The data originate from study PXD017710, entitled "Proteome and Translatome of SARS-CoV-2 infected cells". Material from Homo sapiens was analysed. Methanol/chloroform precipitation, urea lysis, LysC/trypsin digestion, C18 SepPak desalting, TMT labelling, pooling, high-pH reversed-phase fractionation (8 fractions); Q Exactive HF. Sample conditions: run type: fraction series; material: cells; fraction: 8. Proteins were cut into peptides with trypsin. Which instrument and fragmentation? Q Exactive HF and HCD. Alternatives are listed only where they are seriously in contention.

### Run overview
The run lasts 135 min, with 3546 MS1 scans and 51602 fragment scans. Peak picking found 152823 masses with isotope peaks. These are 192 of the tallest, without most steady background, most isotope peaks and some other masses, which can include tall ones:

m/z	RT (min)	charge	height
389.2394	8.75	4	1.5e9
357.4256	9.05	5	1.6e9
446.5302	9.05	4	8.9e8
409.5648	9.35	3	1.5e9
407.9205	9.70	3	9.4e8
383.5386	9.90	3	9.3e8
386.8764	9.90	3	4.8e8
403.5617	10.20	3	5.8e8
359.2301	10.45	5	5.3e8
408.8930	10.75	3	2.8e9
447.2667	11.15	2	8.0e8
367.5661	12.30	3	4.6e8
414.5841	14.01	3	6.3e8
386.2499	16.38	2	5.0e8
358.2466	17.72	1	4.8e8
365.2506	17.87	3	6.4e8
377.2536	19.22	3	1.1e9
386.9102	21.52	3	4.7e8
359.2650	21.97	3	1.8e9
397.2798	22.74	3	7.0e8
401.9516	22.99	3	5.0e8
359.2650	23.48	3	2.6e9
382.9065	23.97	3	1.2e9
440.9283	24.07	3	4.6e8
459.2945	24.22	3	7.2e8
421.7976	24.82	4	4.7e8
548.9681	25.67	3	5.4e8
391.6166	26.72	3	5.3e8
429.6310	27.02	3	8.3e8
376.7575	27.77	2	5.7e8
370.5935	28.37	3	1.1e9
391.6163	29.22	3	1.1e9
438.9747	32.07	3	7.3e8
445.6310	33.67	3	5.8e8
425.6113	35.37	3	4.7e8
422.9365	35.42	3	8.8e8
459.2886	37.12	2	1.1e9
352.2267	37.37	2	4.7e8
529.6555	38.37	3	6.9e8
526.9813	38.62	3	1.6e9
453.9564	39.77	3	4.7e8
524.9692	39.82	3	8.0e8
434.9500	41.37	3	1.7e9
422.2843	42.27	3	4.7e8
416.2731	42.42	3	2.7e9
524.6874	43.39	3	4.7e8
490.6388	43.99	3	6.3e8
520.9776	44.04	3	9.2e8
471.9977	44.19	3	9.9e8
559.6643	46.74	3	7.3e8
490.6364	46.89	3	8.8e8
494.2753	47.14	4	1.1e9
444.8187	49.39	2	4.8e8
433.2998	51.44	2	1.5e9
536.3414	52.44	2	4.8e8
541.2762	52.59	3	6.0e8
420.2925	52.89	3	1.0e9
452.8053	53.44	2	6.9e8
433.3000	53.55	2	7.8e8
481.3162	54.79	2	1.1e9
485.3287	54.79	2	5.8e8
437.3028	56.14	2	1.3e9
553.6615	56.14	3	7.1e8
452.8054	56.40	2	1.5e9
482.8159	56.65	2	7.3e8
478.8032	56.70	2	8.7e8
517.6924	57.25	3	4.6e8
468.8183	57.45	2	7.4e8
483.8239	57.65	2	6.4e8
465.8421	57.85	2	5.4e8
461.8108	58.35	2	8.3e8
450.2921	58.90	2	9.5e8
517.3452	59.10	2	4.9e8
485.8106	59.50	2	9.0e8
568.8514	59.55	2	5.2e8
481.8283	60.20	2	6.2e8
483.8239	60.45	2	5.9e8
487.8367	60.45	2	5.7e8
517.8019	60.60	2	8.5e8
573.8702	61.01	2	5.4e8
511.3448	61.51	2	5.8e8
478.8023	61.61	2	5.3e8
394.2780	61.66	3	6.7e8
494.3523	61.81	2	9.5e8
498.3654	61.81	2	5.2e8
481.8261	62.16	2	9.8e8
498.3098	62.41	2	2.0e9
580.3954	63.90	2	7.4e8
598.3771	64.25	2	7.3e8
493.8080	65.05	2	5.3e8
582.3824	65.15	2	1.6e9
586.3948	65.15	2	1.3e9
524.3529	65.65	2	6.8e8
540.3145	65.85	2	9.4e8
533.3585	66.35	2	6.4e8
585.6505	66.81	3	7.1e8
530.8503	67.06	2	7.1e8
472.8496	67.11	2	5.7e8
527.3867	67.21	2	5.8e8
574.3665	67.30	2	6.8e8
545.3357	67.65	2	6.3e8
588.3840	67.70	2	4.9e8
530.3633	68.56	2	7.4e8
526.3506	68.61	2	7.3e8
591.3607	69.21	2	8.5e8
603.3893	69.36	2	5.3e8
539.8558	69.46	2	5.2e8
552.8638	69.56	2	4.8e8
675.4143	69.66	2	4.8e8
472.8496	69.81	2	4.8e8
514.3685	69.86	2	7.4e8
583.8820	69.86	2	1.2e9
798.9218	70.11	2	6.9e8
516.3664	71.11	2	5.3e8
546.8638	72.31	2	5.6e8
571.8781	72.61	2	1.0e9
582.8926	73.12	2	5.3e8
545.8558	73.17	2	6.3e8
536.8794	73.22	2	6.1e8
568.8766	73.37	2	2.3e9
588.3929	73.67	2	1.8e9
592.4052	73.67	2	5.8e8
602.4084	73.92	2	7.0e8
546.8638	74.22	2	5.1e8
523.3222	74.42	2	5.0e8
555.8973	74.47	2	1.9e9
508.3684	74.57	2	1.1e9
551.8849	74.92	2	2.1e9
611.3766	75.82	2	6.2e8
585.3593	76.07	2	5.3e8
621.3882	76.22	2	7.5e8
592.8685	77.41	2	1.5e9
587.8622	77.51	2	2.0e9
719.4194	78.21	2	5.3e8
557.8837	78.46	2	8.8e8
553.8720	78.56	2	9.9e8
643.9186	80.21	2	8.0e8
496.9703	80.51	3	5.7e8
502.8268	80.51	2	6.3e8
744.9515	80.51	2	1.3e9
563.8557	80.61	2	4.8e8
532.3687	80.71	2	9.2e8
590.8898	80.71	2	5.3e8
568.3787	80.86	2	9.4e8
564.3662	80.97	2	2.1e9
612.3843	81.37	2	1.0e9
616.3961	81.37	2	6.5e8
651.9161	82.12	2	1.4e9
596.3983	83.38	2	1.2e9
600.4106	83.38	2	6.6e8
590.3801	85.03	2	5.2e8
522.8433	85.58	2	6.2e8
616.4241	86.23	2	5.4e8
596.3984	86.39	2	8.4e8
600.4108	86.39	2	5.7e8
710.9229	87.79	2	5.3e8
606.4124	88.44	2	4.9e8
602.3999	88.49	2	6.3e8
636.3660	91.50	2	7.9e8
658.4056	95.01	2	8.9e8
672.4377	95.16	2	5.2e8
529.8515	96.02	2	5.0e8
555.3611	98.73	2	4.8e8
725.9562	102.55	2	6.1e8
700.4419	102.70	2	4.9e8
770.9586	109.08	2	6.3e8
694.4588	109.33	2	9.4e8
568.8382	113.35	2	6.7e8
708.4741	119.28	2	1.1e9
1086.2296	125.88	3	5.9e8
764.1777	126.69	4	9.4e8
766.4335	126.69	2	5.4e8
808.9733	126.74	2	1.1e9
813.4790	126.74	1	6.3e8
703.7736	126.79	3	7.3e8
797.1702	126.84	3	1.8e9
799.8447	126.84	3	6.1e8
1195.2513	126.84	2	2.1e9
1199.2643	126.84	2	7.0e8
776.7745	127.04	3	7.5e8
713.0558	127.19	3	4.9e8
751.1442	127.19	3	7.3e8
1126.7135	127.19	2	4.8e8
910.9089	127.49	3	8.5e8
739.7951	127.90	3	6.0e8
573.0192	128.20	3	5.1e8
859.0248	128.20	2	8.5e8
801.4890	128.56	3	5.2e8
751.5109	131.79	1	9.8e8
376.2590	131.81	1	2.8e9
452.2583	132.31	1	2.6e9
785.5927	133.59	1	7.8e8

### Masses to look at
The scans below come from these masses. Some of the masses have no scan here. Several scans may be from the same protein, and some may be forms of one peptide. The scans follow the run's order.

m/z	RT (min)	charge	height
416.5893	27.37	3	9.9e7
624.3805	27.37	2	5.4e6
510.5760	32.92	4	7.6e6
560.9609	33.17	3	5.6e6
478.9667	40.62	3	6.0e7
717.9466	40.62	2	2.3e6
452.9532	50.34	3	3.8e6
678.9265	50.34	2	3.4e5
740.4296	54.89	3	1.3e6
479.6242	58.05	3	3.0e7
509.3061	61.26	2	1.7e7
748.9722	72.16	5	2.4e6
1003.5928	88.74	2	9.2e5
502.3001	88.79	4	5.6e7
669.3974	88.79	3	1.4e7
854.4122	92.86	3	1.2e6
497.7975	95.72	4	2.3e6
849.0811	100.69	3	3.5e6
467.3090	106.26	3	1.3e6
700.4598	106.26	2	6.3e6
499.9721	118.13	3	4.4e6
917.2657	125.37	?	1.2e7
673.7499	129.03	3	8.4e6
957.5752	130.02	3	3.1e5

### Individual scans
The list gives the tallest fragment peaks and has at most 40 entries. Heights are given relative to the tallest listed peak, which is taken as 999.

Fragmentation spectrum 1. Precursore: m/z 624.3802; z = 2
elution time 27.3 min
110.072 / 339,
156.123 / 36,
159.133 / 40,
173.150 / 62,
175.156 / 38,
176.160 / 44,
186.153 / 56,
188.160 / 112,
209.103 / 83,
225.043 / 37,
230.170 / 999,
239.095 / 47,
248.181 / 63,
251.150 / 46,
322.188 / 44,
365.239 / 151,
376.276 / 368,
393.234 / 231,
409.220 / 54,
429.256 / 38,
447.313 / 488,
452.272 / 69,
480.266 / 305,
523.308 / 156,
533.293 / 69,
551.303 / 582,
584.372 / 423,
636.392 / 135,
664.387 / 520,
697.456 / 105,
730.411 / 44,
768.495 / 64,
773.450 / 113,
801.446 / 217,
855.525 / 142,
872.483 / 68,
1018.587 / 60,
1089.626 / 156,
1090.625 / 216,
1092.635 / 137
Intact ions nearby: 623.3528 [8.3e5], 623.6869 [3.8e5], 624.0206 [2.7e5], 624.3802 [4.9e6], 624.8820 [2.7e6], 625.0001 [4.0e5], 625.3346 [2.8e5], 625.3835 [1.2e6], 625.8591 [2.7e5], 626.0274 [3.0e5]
Candidate peptides:
#1 (+229.16)-YSALHAK(+229.16) | very strong, 99%
Ion assignments:
110.072 / 339 = Imm-H,
156.123 / 36 = ?,
159.133 / 40 = ?,
173.150 / 62 = ?,
175.156 / 38 = ?,
176.160 / 44 = ?,
186.153 / 56 = ?,
188.160 / 112 = ?,
209.103 / 83 = internal HA,
225.043 / 37 = ?,
230.170 / 999 = intact tag,
239.095 / 47 = ?,
248.181 / 63 = ?,
251.150 / 46 = internal LH,
322.188 / 44 = internal ALH,
365.239 / 151 = a1,
376.276 / 368 = y1,
393.234 / 231 = b1,
409.220 / 54 = internal SALH,
429.256 / 38 = ?,
447.313 / 488 = y2,
452.272 / 69 = a2,
480.266 / 305 = b2,
523.308 / 156 = a3,
533.293 / 69 = b3-18,
551.303 / 582 = b3,
584.372 / 423 = y3,
636.392 / 135 = a4,
664.387 / 520 = b4,
697.456 / 105 = y4,
730.411 / 44 = ?,
768.495 / 64 = y5,
773.450 / 113 = a5,
801.446 / 217 = b5,
855.525 / 142 = y6,
872.483 / 68 = b6,
1018.587 / 60 = ?,
1089.626 / 156 = ?,
1090.625 / 216 = ?,
1092.635 / 137 = ?

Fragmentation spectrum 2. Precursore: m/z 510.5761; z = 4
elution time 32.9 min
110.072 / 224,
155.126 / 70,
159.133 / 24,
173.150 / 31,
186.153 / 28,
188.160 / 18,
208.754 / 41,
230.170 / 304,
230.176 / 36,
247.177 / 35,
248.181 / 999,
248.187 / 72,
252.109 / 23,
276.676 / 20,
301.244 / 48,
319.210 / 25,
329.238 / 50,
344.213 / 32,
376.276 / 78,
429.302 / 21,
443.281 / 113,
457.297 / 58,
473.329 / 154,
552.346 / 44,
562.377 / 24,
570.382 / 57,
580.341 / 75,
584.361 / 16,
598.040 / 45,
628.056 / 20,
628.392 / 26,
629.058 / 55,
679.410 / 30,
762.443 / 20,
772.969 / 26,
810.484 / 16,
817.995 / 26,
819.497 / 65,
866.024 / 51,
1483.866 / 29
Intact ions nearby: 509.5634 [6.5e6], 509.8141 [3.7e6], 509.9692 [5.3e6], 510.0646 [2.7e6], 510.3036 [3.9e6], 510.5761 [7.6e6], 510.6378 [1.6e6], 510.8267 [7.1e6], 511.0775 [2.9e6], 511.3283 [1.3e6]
Candidate peptides: unidentified

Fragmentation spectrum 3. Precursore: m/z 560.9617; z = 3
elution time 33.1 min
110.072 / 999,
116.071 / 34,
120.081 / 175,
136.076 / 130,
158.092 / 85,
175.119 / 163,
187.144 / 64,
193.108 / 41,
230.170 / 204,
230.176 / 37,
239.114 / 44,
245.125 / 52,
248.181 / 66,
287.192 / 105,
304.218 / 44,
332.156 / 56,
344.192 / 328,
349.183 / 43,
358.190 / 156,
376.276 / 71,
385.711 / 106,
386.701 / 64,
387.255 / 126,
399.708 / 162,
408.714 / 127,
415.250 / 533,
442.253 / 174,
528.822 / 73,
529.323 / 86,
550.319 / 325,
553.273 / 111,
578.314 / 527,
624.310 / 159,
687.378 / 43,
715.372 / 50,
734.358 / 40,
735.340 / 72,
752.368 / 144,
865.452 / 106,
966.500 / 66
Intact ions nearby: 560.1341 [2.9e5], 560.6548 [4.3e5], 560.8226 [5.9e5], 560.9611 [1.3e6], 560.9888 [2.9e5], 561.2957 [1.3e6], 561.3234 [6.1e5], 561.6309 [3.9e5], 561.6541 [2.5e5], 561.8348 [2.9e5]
Candidate peptides:
#1 (+229.16)-GQYHTLQAGFSSR | very strong, 99%
Ion assignments:
110.072 / 999 = Imm-H,
116.071 / 34 = ?,
120.081 / 175 = Imm-F,
136.076 / 130 = Imm-Y,
158.092 / 85 = y1-17,
175.119 / 163 = y1,
187.144 / 64 = ?,
193.108 / 41 = ?,
230.170 / 204 = intact tag,
230.176 / 37 = ?,
239.114 / 44 = internal HT,
245.125 / 52 = y2-17,
248.181 / 66 = ?,
287.192 / 105 = b1,
304.218 / 44 = ?,
332.156 / 56 = y3-17,
344.192 / 328 = ?,
349.183 / 43 = y3,
358.190 / 156 = b4^2,
376.276 / 71 = ?,
385.711 / 106 = ?,
386.701 / 64 = ?,
387.255 / 126 = a2,
399.708 / 162 = b5-18^2,
408.714 / 127 = b5^2,
415.250 / 533 = b2,
442.253 / 174 = ?,
528.822 / 73 = ?,
529.323 / 86 = ?,
550.319 / 325 = a3,
553.273 / 111 = y5,
578.314 / 527 = b3,
624.310 / 159 = y6,
687.378 / 43 = a4,
715.372 / 50 = b4,
734.358 / 40 = y7-18,
735.340 / 72 = y7-17,
752.368 / 144 = y7,
865.452 / 106 = y8,
966.500 / 66 = y9

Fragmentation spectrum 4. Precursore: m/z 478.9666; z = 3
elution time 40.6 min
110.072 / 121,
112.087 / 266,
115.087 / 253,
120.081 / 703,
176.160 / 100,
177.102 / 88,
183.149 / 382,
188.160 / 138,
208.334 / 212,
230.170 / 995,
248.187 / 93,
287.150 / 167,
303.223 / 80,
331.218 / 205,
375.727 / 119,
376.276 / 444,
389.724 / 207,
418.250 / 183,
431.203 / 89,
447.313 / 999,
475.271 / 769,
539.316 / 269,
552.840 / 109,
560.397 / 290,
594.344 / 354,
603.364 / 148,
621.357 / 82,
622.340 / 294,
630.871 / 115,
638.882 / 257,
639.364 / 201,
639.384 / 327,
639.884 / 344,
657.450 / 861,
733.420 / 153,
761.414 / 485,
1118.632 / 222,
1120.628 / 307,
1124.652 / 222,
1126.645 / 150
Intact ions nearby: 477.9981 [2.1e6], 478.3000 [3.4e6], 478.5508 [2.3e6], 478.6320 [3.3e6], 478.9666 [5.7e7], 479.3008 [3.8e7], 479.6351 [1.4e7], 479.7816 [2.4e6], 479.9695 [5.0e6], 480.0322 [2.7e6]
Candidate peptides:
#1 (+229.16)-TSGFRPIAK(+229.16) | very strong, 99%
Ion assignments:
110.072 / 121 = ?,
112.087 / 266 = Imm-R-17,
115.087 / 253 = ?,
120.081 / 703 = Imm-F,
176.160 / 100 = ?,
177.102 / 88 = ?,
183.149 / 382 = ?,
188.160 / 138 = ?,
208.334 / 212 = ?,
230.170 / 995 = intact tag,
248.187 / 93 = ?,
287.150 / 167 = ?,
303.223 / 80 = a1,
331.218 / 205 = b1,
375.727 / 119 = ?,
376.276 / 444 = y1,
389.724 / 207 = b5^2,
418.250 / 183 = b2,
431.203 / 89 = ?,
447.313 / 999 = y2,
475.271 / 769 = b3,
539.316 / 269 = ?,
552.840 / 109 = y8^2,
560.397 / 290 = y3,
594.344 / 354 = a4,
603.364 / 148 = ?,
621.357 / 82 = ?,
622.340 / 294 = b4,
630.871 / 115 = ?,
638.882 / 257 = ?,
639.364 / 201 = ?,
639.384 / 327 = ?,
639.884 / 344 = ?,
657.450 / 861 = y4,
733.420 / 153 = ?,
761.414 / 485 = b5-17,
1118.632 / 222 = ?,
1120.628 / 307 = ?,
1124.652 / 222 = ?,
1126.645 / 150 = ?

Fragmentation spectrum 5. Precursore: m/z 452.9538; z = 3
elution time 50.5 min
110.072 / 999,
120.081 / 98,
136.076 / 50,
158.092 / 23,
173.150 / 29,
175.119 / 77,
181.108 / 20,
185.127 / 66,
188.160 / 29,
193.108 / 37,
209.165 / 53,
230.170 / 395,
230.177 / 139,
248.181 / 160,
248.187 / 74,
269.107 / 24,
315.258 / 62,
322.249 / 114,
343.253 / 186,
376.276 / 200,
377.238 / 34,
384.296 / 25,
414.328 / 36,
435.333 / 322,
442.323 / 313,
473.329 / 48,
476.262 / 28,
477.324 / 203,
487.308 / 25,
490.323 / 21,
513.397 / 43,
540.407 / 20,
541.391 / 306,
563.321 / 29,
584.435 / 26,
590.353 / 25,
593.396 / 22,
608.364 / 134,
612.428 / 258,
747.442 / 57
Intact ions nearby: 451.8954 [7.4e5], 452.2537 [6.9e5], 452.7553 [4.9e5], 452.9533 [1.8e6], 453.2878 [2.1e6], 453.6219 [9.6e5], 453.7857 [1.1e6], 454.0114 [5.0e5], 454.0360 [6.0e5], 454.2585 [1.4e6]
Candidate peptides:
#1 (+229.16)-LVVAHMTK(+229.16) | very strong, 99%
Ion assignments:
110.072 / 999 = Imm-H,
120.081 / 98 = ?,
136.076 / 50 = ?,
158.092 / 23 = ?,
173.150 / 29 = ?,
175.119 / 77 = ?,
181.108 / 20 = ?,
185.127 / 66 = ?,
188.160 / 29 = ?,
193.108 / 37 = ?,
209.165 / 53 = ?,
230.170 / 395 = intact tag,
230.177 / 139 = ?,
248.181 / 160 = ?,
248.187 / 74 = ?,
269.107 / 24 = internal HM,
315.258 / 62 = a1,
322.249 / 114 = ?,
343.253 / 186 = b1,
376.276 / 200 = y1,
377.238 / 34 = ?,
384.296 / 25 = ?,
414.328 / 36 = a2,
435.333 / 322 = ?,
442.323 / 313 = b2,
473.329 / 48 = ?,
476.262 / 28 = ?,
477.324 / 203 = y2,
487.308 / 25 = ?,
490.323 / 21 = ?,
513.397 / 43 = a3,
540.407 / 20 = ?,
541.391 / 306 = b3,
563.321 / 29 = ?,
584.435 / 26 = a4,
590.353 / 25 = y3-18,
593.396 / 22 = ?,
608.364 / 134 = y3,
612.428 / 258 = b4,
747.442 / 57 = ?

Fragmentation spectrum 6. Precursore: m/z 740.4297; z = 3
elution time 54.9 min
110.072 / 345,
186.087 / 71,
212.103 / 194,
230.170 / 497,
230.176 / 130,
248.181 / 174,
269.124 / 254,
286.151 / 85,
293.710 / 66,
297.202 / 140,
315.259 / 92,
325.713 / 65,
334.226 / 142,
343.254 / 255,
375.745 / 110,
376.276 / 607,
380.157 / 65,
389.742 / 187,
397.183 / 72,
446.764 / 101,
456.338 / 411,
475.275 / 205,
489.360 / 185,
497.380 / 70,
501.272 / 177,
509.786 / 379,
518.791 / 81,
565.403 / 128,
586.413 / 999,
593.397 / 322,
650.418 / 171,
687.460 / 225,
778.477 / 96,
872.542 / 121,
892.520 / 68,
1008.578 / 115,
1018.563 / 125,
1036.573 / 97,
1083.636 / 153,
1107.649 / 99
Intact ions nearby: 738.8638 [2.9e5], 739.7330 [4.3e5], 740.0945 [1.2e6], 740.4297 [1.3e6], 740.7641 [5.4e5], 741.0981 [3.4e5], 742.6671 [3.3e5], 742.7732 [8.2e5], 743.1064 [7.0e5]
Candidate peptides:
#1 (+229.16)-LLHGQNGSVPNGQTPLK(+229.16) selected as M+1 | very strong, 99%
Ion assignments:
110.072 / 345 = Imm-H,
186.087 / 71 = internal GQ,
212.103 / 194 = internal PN,
230.170 / 497 = intact tag,
230.176 / 130 = ?,
248.181 / 174 = ?,
269.124 / 254 = internal PNG,
286.151 / 85 = ?,
293.710 / 66 = y3^2,
297.202 / 140 = b3^2,
315.259 / 92 = a1,
325.713 / 65 = b4^2,
334.226 / 142 = ?,
343.254 / 255 = b1,
375.745 / 110 = ?,
376.276 / 607 = y1,
380.157 / 65 = ?,
389.742 / 187 = b5^2,
397.183 / 72 = internal PNGQ,
446.764 / 101 = b6^2,
456.338 / 411 = b2,
475.275 / 205 = b7^2,
489.360 / 185 = y2,
497.380 / 70 = ?,
501.272 / 177 = ?,
509.786 / 379 = b8-18^2,
518.791 / 81 = b8^2,
565.403 / 128 = a3,
586.413 / 999 = y3,
593.397 / 322 = b3,
650.418 / 171 = b4,
687.460 / 225 = y4,
778.477 / 96 = b5,
872.542 / 121 = y6,
892.520 / 68 = b6,
1008.578 / 115 = a8,
1018.563 / 125 = b8-18,
1036.573 / 97 = b8,
1083.636 / 153 = y8,
1107.649 / 99 = ?

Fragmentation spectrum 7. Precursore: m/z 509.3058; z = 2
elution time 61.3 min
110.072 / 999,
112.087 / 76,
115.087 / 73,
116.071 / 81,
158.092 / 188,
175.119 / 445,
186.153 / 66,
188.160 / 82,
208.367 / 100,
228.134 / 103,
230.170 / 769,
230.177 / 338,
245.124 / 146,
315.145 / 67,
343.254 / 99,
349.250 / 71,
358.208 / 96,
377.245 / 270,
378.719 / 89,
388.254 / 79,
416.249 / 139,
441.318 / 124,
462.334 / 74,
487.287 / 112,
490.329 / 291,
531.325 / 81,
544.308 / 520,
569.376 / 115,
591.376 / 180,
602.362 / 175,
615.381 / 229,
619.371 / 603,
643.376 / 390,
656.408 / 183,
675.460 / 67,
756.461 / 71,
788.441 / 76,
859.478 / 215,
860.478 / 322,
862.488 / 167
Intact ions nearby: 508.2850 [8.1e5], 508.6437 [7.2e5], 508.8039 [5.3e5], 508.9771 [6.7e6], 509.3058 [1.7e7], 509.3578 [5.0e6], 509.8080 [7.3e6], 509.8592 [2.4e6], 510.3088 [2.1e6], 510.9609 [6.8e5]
Candidate peptides:
#1 (+229.16)-WAGVLSR | very strong, 99%
Ion assignments:
110.072 / 999 = ?,
112.087 / 76 = Imm-R-17,
115.087 / 73 = ?,
116.071 / 81 = ?,
158.092 / 188 = y1-17,
175.119 / 445 = y1,
186.153 / 66 = ?,
188.160 / 82 = ?,
208.367 / 100 = ?,
228.134 / 103 = internal AGV,
230.170 / 769 = intact tag,
230.177 / 338 = ?,
245.124 / 146 = y2-17,
315.145 / 67 = ?,
343.254 / 99 = ?,
349.250 / 71 = ?,
358.208 / 96 = y3-17,
377.245 / 270 = ?,
378.719 / 89 = ?,
388.254 / 79 = a1,
416.249 / 139 = b1,
441.318 / 124 = ?,
462.334 / 74 = ?,
487.287 / 112 = b2,
490.329 / 291 = ?,
531.325 / 81 = y5,
544.308 / 520 = b3,
569.376 / 115 = ?,
591.376 / 180 = ?,
602.362 / 175 = y6,
615.381 / 229 = a4,
619.371 / 603 = ?,
643.376 / 390 = b4,
656.408 / 183 = ?,
675.460 / 67 = ?,
756.461 / 71 = b5,
788.441 / 76 = ?,
859.478 / 215 = ?,
860.478 / 322 = ?,
862.488 / 167 = ?

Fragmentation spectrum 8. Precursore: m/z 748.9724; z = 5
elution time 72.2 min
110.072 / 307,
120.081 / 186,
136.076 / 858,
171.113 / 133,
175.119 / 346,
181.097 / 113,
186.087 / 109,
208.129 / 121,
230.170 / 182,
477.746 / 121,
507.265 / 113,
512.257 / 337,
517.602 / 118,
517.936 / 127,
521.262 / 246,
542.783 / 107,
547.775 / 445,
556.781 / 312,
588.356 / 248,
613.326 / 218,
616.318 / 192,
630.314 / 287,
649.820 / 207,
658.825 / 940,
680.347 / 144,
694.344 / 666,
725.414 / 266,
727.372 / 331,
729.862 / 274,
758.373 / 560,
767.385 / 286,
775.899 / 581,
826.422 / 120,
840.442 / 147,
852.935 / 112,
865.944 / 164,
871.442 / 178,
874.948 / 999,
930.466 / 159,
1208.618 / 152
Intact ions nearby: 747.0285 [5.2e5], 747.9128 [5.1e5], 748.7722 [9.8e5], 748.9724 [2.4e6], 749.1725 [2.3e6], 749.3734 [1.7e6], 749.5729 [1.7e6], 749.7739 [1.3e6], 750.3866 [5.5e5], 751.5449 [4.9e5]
Candidate peptides:
#1 (+229.16)-LSSAHN(+0.98)GGSAFGAAGYGGAQPTPPMPTRPVSFHER selected as M+1 | strong, 90%
Ion assignments:
110.072 / 307 = Imm-H,
120.081 / 186 = Imm-F,
136.076 / 858 = Imm-Y,
171.113 / 133 = ?,
175.119 / 346 = y1,
181.097 / 113 = ?,
186.087 / 109 = internal GGA,
208.129 / 121 = ?,
230.170 / 182 = intact tag,
477.746 / 121 = b8^2,
507.265 / 113 = ?,
512.257 / 337 = b9-18^2,
517.602 / 118 = y13^3,
517.936 / 127 = y13^3 13C,
521.262 / 246 = b9^2,
542.783 / 107 = ?,
547.775 / 445 = b10-18^2,
556.781 / 312 = b10^2,
588.356 / 248 = b4,
613.326 / 218 = y10^2,
616.318 / 192 = ?,
630.314 / 287 = b11^2,
649.820 / 207 = b12-18^2,
658.825 / 940 = b12^2,
680.347 / 144 = ?,
694.344 / 666 = b13^2,
725.414 / 266 = b5,
727.372 / 331 = y12^2,
729.862 / 274 = b14^2,
758.373 / 560 = b15^2,
767.385 / 286 = y13-17^2,
775.899 / 581 = y13^2,
826.422 / 120 = y14^2,
840.442 / 147 = b6,
852.935 / 112 = ?,
865.944 / 164 = y15-18^2,
871.442 / 178 = y7,
874.948 / 999 = y15^2,
930.466 / 159 = y16-17^2,
1208.618 / 152 = y10-17

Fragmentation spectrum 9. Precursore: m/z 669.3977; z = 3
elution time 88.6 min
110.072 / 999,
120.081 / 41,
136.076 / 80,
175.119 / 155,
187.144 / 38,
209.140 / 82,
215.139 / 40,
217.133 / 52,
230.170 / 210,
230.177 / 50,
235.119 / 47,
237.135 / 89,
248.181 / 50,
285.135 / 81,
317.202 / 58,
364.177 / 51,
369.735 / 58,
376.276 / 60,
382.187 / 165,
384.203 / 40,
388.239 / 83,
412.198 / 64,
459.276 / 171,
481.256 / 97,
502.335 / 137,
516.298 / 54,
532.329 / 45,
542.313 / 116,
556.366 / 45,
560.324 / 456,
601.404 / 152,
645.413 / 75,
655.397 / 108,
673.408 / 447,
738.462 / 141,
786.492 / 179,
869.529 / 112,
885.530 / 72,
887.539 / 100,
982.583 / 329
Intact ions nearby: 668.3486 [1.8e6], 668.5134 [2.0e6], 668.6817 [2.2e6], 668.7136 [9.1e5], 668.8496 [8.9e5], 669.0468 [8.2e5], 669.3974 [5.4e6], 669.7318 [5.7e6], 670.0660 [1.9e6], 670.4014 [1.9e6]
Candidate peptides:
#1 (+229.16)-SAATLITHPFHVITLR | very strong, 99%
Ion assignments:
110.072 / 999 = Imm-H,
120.081 / 41 = Imm-F,
136.076 / 80 = ?,
175.119 / 155 = y1,
187.144 / 38 = internal TL-28,
209.140 / 82 = internal HV-28,
215.139 / 40 = internal TL,
217.133 / 52 = ?,
230.170 / 210 = intact tag,
230.177 / 50 = ?,
235.119 / 47 = internal HP,
237.135 / 89 = internal HV,
248.181 / 50 = ?,
285.135 / 81 = internal FH,
317.202 / 58 = b1,
364.177 / 51 = ?,
369.735 / 58 = y6^2,
376.276 / 60 = ?,
382.187 / 165 = internal HPF,
384.203 / 40 = internal FHV,
388.239 / 83 = b2,
412.198 / 64 = ?,
459.276 / 171 = b3,
481.256 / 97 = internal PFHV,
502.335 / 137 = y4,
516.298 / 54 = ?,
532.329 / 45 = a4,
542.313 / 116 = b4-18,
556.366 / 45 = ?,
560.324 / 456 = b4,
601.404 / 152 = y5,
645.413 / 75 = a5,
655.397 / 108 = b5-18,
673.408 / 447 = b5,
738.462 / 141 = y6,
786.492 / 179 = b6,
869.529 / 112 = b7-18,
885.530 / 72 = y7,
887.539 / 100 = b7,
982.583 / 329 = y8

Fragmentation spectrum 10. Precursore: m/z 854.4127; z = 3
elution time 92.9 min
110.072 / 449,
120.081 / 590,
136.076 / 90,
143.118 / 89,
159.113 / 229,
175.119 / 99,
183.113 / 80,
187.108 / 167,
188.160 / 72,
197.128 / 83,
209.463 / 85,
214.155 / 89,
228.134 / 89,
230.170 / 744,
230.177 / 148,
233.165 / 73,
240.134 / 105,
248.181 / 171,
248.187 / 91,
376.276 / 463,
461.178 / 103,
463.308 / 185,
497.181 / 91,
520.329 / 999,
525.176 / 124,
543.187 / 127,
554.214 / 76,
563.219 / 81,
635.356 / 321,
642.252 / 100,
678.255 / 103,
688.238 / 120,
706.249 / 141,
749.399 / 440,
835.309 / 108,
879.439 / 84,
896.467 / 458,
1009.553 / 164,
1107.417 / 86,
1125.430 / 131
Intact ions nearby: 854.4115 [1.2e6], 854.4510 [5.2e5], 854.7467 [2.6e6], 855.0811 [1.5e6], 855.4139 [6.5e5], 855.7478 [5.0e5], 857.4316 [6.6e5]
Candidate peptides:
#1 EM(+15.99)EHYFSQGLSVQLFNDGSK(+229.16) | very strong, 99%
Ion assignments:
110.072 / 449 = Imm-H,
120.081 / 590 = Imm-F,
136.076 / 90 = Imm-Y,
143.118 / 89 = ?,
159.113 / 229 = internal SV-28,
175.119 / 99 = ?,
183.113 / 80 = ?,
187.108 / 167 = internal SV,
188.160 / 72 = ?,
197.128 / 83 = ?,
209.463 / 85 = ?,
214.155 / 89 = ?,
228.134 / 89 = internal VQ,
230.170 / 744 = intact tag,
230.177 / 148 = ?,
233.165 / 73 = ?,
240.134 / 105 = ?,
248.181 / 171 = ?,
248.187 / 91 = ?,
376.276 / 463 = y1,
461.178 / 103 = ?,
463.308 / 185 = y2,
497.181 / 91 = ?,
520.329 / 999 = y3,
525.176 / 124 = b4-18,
543.187 / 127 = b4,
554.214 / 76 = b9-18^2,
563.219 / 81 = b9^2,
635.356 / 321 = y4,
642.252 / 100 = b5-64,
678.255 / 103 = a5,
688.238 / 120 = b5-18,
706.249 / 141 = b5,
749.399 / 440 = y5,
835.309 / 108 = b6-18,
879.439 / 84 = y6-17,
896.467 / 458 = y6,
1009.553 / 164 = y7,
1107.417 / 86 = b9-18,
1125.430 / 131 = b9

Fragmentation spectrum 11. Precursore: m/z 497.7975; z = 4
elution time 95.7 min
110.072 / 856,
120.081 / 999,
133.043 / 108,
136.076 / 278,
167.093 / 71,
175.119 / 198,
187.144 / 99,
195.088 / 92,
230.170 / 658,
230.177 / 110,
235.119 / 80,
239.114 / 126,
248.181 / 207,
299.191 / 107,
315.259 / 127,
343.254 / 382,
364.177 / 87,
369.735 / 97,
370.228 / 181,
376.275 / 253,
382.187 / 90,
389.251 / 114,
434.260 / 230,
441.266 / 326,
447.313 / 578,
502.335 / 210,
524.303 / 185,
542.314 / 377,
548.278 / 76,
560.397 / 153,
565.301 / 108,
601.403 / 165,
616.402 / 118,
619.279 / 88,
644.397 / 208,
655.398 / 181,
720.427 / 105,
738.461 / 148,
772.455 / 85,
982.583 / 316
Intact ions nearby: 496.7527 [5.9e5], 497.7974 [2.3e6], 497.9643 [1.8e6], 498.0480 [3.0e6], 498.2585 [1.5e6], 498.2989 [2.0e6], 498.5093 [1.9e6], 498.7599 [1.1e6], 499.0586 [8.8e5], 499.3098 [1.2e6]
Relative to scan 9, this peptide measures about 18.01 Da lighter. The peaks in common include that scan's y1, y4, y5, y6, y6^2 and y8. Shifted by that mass: scan 9's b1 to 299.191, b2 to 370.228, b3 to 441.266, b4 to 542.314, b5 to 655.398.
Candidate peptides:
#1 (+229.16)-S(-18.01)AATLITHPFHVITLR | strong, 90%
Ion assignments:
110.072 / 856 = Imm-H,
120.081 / 999 = Imm-F,
133.043 / 108 = ?,
136.076 / 278 = ?,
167.093 / 71 = ?,
175.119 / 198 = y1,
187.144 / 99 = ?,
195.088 / 92 = ?,
230.170 / 658 = intact tag,
230.177 / 110 = ?,
235.119 / 80 = internal HP,
239.114 / 126 = internal TH,
248.181 / 207 = ?,
299.191 / 107 = b1,
315.259 / 127 = ?,
343.254 / 382 = ?,
364.177 / 87 = ?,
369.735 / 97 = y6^2,
370.228 / 181 = b2,
376.275 / 253 = ?,
382.187 / 90 = internal HPF,
389.251 / 114 = y3,
434.260 / 230 = y7-18^2,
441.266 / 326 = b3,
447.313 / 578 = ?,
502.335 / 210 = y4,
524.303 / 185 = b4-18,
542.314 / 377 = b4,
548.278 / 76 = ?,
560.397 / 153 = ?,
565.301 / 108 = ?,
601.403 / 165 = y5,
616.402 / 118 = ?,
619.279 / 88 = ?,
644.397 / 208 = ?,
655.398 / 181 = b5,
720.427 / 105 = ?,
738.461 / 148 = y6,
772.455 / 85 = ?,
982.583 / 316 = y8

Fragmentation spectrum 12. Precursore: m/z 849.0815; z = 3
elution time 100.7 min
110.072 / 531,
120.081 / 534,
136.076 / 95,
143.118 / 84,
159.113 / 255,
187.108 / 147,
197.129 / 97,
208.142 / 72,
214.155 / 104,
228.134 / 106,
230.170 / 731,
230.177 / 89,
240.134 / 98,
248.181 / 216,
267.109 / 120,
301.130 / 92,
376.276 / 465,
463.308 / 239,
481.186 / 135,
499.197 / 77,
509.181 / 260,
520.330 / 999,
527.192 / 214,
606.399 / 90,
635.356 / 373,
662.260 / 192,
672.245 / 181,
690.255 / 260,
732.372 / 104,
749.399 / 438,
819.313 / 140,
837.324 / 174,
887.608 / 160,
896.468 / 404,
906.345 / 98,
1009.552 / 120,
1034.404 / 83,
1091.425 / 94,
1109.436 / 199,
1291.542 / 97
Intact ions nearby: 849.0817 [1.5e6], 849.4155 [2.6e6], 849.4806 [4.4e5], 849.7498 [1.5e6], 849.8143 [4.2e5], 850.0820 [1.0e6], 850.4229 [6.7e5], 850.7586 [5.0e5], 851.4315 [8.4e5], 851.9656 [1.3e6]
Against scan 10, the neutral mass is about 15.99 Da lighter. Shared peaks include that scan's y1, y2, y3, y4, y5, y6 and y7. Moved by the same mass: scan 10's b4 to 527.192, b5 to 690.255, b9 to 1109.436.
Candidate peptides:
#1 EMEHYFSQGLSVQLFNDGSK(+229.16) | very strong, 99%
Ion assignments:
110.072 / 531 = Imm-H,
120.081 / 534 = Imm-F,
136.076 / 95 = Imm-Y,
143.118 / 84 = ?,
159.113 / 255 = internal SV-28,
187.108 / 147 = internal SV,
197.129 / 97 = ?,
208.142 / 72 = ?,
214.155 / 104 = ?,
228.134 / 106 = internal VQ,
230.170 / 731 = intact tag,
230.177 / 89 = ?,
240.134 / 98 = ?,
248.181 / 216 = ?,
267.109 / 120 = internal EH,
301.130 / 92 = internal HY,
376.276 / 465 = y1,
463.308 / 239 = y2,
481.186 / 135 = ?,
499.197 / 77 = a4,
509.181 / 260 = b4-18,
520.330 / 999 = y3,
527.192 / 214 = b4,
606.399 / 90 = ?,
635.356 / 373 = y4,
662.260 / 192 = a5,
672.245 / 181 = b5-18,
690.255 / 260 = b5,
732.372 / 104 = y5-17,
749.399 / 438 = y5,
819.313 / 140 = b6-18,
837.324 / 174 = b6,
887.608 / 160 = ?,
896.468 / 404 = y6,
906.345 / 98 = b7-18,
1009.552 / 120 = y7,
1034.404 / 83 = b8-18,
1091.425 / 94 = b9-18,
1109.436 / 199 = b9,
1291.542 / 97 = b11-18

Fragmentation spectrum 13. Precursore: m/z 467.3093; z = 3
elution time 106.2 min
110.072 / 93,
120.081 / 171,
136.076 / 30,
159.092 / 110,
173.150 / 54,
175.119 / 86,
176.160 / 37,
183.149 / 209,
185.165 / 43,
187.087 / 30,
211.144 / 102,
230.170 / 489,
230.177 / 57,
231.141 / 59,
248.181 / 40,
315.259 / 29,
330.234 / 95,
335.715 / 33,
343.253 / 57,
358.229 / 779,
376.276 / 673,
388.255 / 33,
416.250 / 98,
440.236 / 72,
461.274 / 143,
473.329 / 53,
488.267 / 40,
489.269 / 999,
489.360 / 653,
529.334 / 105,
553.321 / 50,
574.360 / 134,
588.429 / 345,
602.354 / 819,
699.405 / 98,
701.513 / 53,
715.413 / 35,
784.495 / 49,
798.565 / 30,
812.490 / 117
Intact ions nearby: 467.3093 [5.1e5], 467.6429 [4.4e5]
Candidate peptides:
#1 (+229.16)-QMLPIVLK(+229.16) | very strong, 99%
Ion assignments:
110.072 / 93 = ?,
120.081 / 171 = ?,
136.076 / 30 = ?,
159.092 / 110 = ?,
173.150 / 54 = ?,
175.119 / 86 = ?,
176.160 / 37 = ?,
183.149 / 209 = internal LP-28,
185.165 / 43 = ?,
187.087 / 30 = ?,
211.144 / 102 = internal LP,
230.170 / 489 = intact tag,
230.177 / 57 = ?,
231.141 / 59 = ?,
248.181 / 40 = ?,
315.259 / 29 = ?,
330.234 / 95 = a1,
335.715 / 33 = ?,
343.253 / 57 = ?,
358.229 / 779 = b1,
376.276 / 673 = y1,
388.255 / 33 = ?,
416.250 / 98 = ?,
440.236 / 72 = ?,
461.274 / 143 = a2,
473.329 / 53 = ?,
488.267 / 40 = ?,
489.269 / 999 = b2,
489.360 / 653 = y2,
529.334 / 105 = ?,
553.321 / 50 = ?,
574.360 / 134 = a3,
588.429 / 345 = y3,
602.354 / 819 = b3,
699.405 / 98 = b4,
701.513 / 53 = y4,
715.413 / 35 = ?,
784.495 / 49 = a5,
798.565 / 30 = y5,
812.490 / 117 = b5

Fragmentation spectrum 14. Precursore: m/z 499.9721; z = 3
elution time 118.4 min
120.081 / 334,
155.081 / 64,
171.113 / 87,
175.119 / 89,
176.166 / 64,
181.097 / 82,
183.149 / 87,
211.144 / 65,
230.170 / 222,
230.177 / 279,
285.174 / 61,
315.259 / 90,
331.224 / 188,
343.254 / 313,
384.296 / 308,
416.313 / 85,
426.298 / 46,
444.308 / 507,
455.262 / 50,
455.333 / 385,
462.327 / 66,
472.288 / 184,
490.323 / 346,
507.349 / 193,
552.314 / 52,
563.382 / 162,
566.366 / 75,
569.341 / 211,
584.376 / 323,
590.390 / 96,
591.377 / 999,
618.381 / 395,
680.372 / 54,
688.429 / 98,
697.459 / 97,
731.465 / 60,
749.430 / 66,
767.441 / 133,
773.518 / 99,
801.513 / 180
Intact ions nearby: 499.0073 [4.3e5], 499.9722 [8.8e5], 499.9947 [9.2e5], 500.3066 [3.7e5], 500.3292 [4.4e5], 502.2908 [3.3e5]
Candidate peptides:
#1 (+229.16)-LFQLPTPPLSR | very strong, 99%
Ion assignments:
120.081 / 334 = Imm-F,
155.081 / 64 = ?,
171.113 / 87 = ?,
175.119 / 89 = y1,
176.166 / 64 = ?,
181.097 / 82 = ?,
183.149 / 87 = ?,
211.144 / 65 = ?,
230.170 / 222 = intact tag,
230.177 / 279 = ?,
285.174 / 61 = y5^2,
315.259 / 90 = a1,
331.224 / 188 = ?,
343.254 / 313 = b1,
384.296 / 308 = ?,
416.313 / 85 = ?,
426.298 / 46 = ?,
444.308 / 507 = ?,
455.262 / 50 = y4-17,
455.333 / 385 = ?,
462.327 / 66 = a2,
472.288 / 184 = y4,
490.323 / 346 = b2,
507.349 / 193 = ?,
552.314 / 52 = y5-17,
563.382 / 162 = ?,
566.366 / 75 = ?,
569.341 / 211 = y5,
584.376 / 323 = ?,
590.390 / 96 = a3,
591.377 / 999 = ?,
618.381 / 395 = b3,
680.372 / 54 = ?,
688.429 / 98 = ?,
697.459 / 97 = ?,
731.465 / 60 = b4,
749.430 / 66 = y7-18,
767.441 / 133 = y7,
773.518 / 99 = ?,
801.513 / 180 = ?

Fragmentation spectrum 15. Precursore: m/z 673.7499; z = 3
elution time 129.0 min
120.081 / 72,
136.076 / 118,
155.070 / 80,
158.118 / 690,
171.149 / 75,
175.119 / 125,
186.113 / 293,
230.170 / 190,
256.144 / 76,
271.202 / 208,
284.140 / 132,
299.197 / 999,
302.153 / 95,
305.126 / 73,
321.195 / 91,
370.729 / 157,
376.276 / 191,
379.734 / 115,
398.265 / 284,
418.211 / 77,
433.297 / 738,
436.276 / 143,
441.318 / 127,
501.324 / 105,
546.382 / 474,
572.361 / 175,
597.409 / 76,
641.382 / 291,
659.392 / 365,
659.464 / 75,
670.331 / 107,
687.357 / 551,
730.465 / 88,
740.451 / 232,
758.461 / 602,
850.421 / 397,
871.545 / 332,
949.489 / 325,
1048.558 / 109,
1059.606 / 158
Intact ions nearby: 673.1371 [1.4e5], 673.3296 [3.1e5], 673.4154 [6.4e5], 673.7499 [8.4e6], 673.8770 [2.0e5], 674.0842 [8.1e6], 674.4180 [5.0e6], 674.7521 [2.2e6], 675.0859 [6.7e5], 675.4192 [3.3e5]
Candidate peptides:
#1 (+229.16)-SALASVIMGLSTILGK(+229.16) | very strong, 99%
Ion assignments:
120.081 / 72 = ?,
136.076 / 118 = ?,
155.070 / 80 = ?,
158.118 / 690 = ?,
171.149 / 75 = ?,
175.119 / 125 = ?,
186.113 / 293 = ?,
230.170 / 190 = intact tag,
256.144 / 76 = ?,
271.202 / 208 = ?,
284.140 / 132 = ?,
299.197 / 999 = ?,
302.153 / 95 = internal IMG,
305.126 / 73 = ?,
321.195 / 91 = ?,
370.729 / 157 = ?,
376.276 / 191 = y1,
379.734 / 115 = ?,
398.265 / 284 = ?,
418.211 / 77 = ?,
433.297 / 738 = y2,
436.276 / 143 = ?,
441.318 / 127 = ?,
501.324 / 105 = b3,
546.382 / 474 = y3,
572.361 / 175 = b4,
597.409 / 76 = ?,
641.382 / 291 = b5-18,
659.392 / 365 = b5,
659.464 / 75 = y4,
670.331 / 107 = ?,
687.357 / 551 = ?,
730.465 / 88 = a6,
740.451 / 232 = b6-18,
758.461 / 602 = b6,
850.421 / 397 = ?,
871.545 / 332 = b7,
949.489 / 325 = ?,
1048.558 / 109 = ?,
1059.606 / 158 = b9

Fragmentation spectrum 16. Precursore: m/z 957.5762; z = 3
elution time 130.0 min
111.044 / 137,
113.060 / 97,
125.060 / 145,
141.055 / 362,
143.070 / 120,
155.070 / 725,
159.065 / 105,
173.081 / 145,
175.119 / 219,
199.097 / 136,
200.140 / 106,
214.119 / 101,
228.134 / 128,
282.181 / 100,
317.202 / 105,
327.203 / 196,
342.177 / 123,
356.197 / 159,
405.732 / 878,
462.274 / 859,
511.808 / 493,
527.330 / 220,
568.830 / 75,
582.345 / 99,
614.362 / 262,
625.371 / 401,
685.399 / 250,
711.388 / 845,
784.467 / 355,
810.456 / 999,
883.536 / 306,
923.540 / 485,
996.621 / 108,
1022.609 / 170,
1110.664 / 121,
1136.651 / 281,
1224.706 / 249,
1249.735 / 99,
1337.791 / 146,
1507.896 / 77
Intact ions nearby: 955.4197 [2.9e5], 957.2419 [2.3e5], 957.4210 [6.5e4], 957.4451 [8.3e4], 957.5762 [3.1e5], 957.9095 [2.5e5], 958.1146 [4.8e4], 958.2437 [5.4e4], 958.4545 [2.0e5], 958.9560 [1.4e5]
Candidate peptides:
#1 (+229.16)-SPPAEVLVNIIAVLNNLVVASPIAAR selected as M+1 | very strong, 99%
Ion assignments:
111.044 / 137 = ?,
113.060 / 97 = ?,
125.060 / 145 = ?,
141.055 / 362 = ?,
143.070 / 120 = ?,
155.070 / 725 = ?,
159.065 / 105 = ?,
173.081 / 145 = ?,
175.119 / 219 = y1,
199.097 / 136 = ?,
200.140 / 106 = internal NI-28,
214.119 / 101 = internal VN,
228.134 / 128 = internal NI,
282.181 / 100 = internal PIA,
317.202 / 105 = b1,
327.203 / 196 = internal LVN,
342.177 / 123 = internal LNN,
356.197 / 159 = ?,
405.732 / 878 = ?,
462.274 / 859 = ?,
511.808 / 493 = ?,
527.330 / 220 = y5,
568.830 / 75 = ?,
582.345 / 99 = b4,
614.362 / 262 = y6,
625.371 / 401 = ?,
685.399 / 250 = y7,
711.388 / 845 = b5,
784.467 / 355 = y8,
810.456 / 999 = b6,
883.536 / 306 = y9,
923.540 / 485 = b7,
996.621 / 108 = y10,
1022.609 / 170 = b8,
1110.664 / 121 = y11,
1136.651 / 281 = b9,
1224.706 / 249 = y12,
1249.735 / 99 = b10,
1337.791 / 146 = y13,
1507.896 / 77 = y15

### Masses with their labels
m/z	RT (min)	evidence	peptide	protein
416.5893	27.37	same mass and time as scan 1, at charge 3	(+229.16)-YSALHAK(+229.16)	PGM3
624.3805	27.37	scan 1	(+229.16)-YSALHAK(+229.16)	PGM3
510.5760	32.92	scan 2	unknown	-
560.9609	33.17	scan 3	(+229.16)-GQYHTLQAGFSSR	PKP3
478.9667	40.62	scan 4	(+229.16)-TSGFRPIAK(+229.16)	PKP3
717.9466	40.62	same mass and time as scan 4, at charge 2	(+229.16)-TSGFRPIAK(+229.16)	PKP3
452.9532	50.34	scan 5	(+229.16)-LVVAHMTK(+229.16)	CEPT1 (or a close relative)
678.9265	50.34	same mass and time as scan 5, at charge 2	(+229.16)-LVVAHMTK(+229.16)	CEPT1 (or a close relative)
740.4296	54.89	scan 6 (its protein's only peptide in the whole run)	(+229.16)-LLHGQNGSVPNGQTPLK(+229.16) selected as M+1	KIAA0319L (rests on one peptide)
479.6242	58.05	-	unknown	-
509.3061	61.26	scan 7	(+229.16)-WAGVLSR	PKP3
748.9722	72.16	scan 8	(+229.16)-LSSAHN(+0.98)GGSAFGAAGYGGAQPTPPMPTRPVSFHER selected as M+1	PKP3
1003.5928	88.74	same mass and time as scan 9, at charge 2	(+229.16)-SAATLITHPFHVITLR	MTCH2
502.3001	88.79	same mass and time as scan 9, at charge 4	(+229.16)-SAATLITHPFHVITLR	MTCH2
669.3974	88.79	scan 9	(+229.16)-SAATLITHPFHVITLR	MTCH2
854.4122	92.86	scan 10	EM(+15.99)EHYFSQGLSVQLFNDGSK(+229.16)	PGM3
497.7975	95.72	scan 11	(+229.16)-S(-18.01)AATLITHPFHVITLR	MTCH2
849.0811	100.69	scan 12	EMEHYFSQGLSVQLFNDGSK(+229.16)	PGM3
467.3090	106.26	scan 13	(+229.16)-QMLPIVLK(+229.16)	PPP2R1B
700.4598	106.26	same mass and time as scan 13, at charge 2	(+229.16)-QMLPIVLK(+229.16)	PPP2R1B
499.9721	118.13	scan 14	(+229.16)-LFQLPTPPLSR	CEPT1
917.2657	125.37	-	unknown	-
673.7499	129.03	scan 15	(+229.16)-SALASVIMGLSTILGK(+229.16)	PPP2R1B
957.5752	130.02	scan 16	(+229.16)-SPPAEVLVNIIAVLNNLVVASPIAAR selected as M+1	PKP3

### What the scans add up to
- Scans 1, 10 and 12: 2 peptides of Phosphoacetylglucosamine mutase (PGM3, O95394). These scans cover residues 9-15 and 223-242 of its 542 residues.
- Scans 3, 4, 7, 8 and 16: 5 peptides of Plakophilin-3 (PKP3, Q9Y446). These scans cover residues 82-94, 103-111, 133-167, 642-648 and 712-737 of its 797 residues.
- Scans 5 and 14: 2 peptides of Choline/ethanolaminephosphotransferase 1 (CEPT1, Q9Y6K0). These scans cover residues 35-45 and 334-341 of its 416 residues. 1 of the peptides could also come from a close relative.
- Scans 13 and 15: 2 peptides of Serine/threonine-protein phosphatase 2A 65 kDa regulatory subunit A beta isoform (PPP2R1B, P30154). These scans cover residues 355-370 and 532-539 of its 601 residues.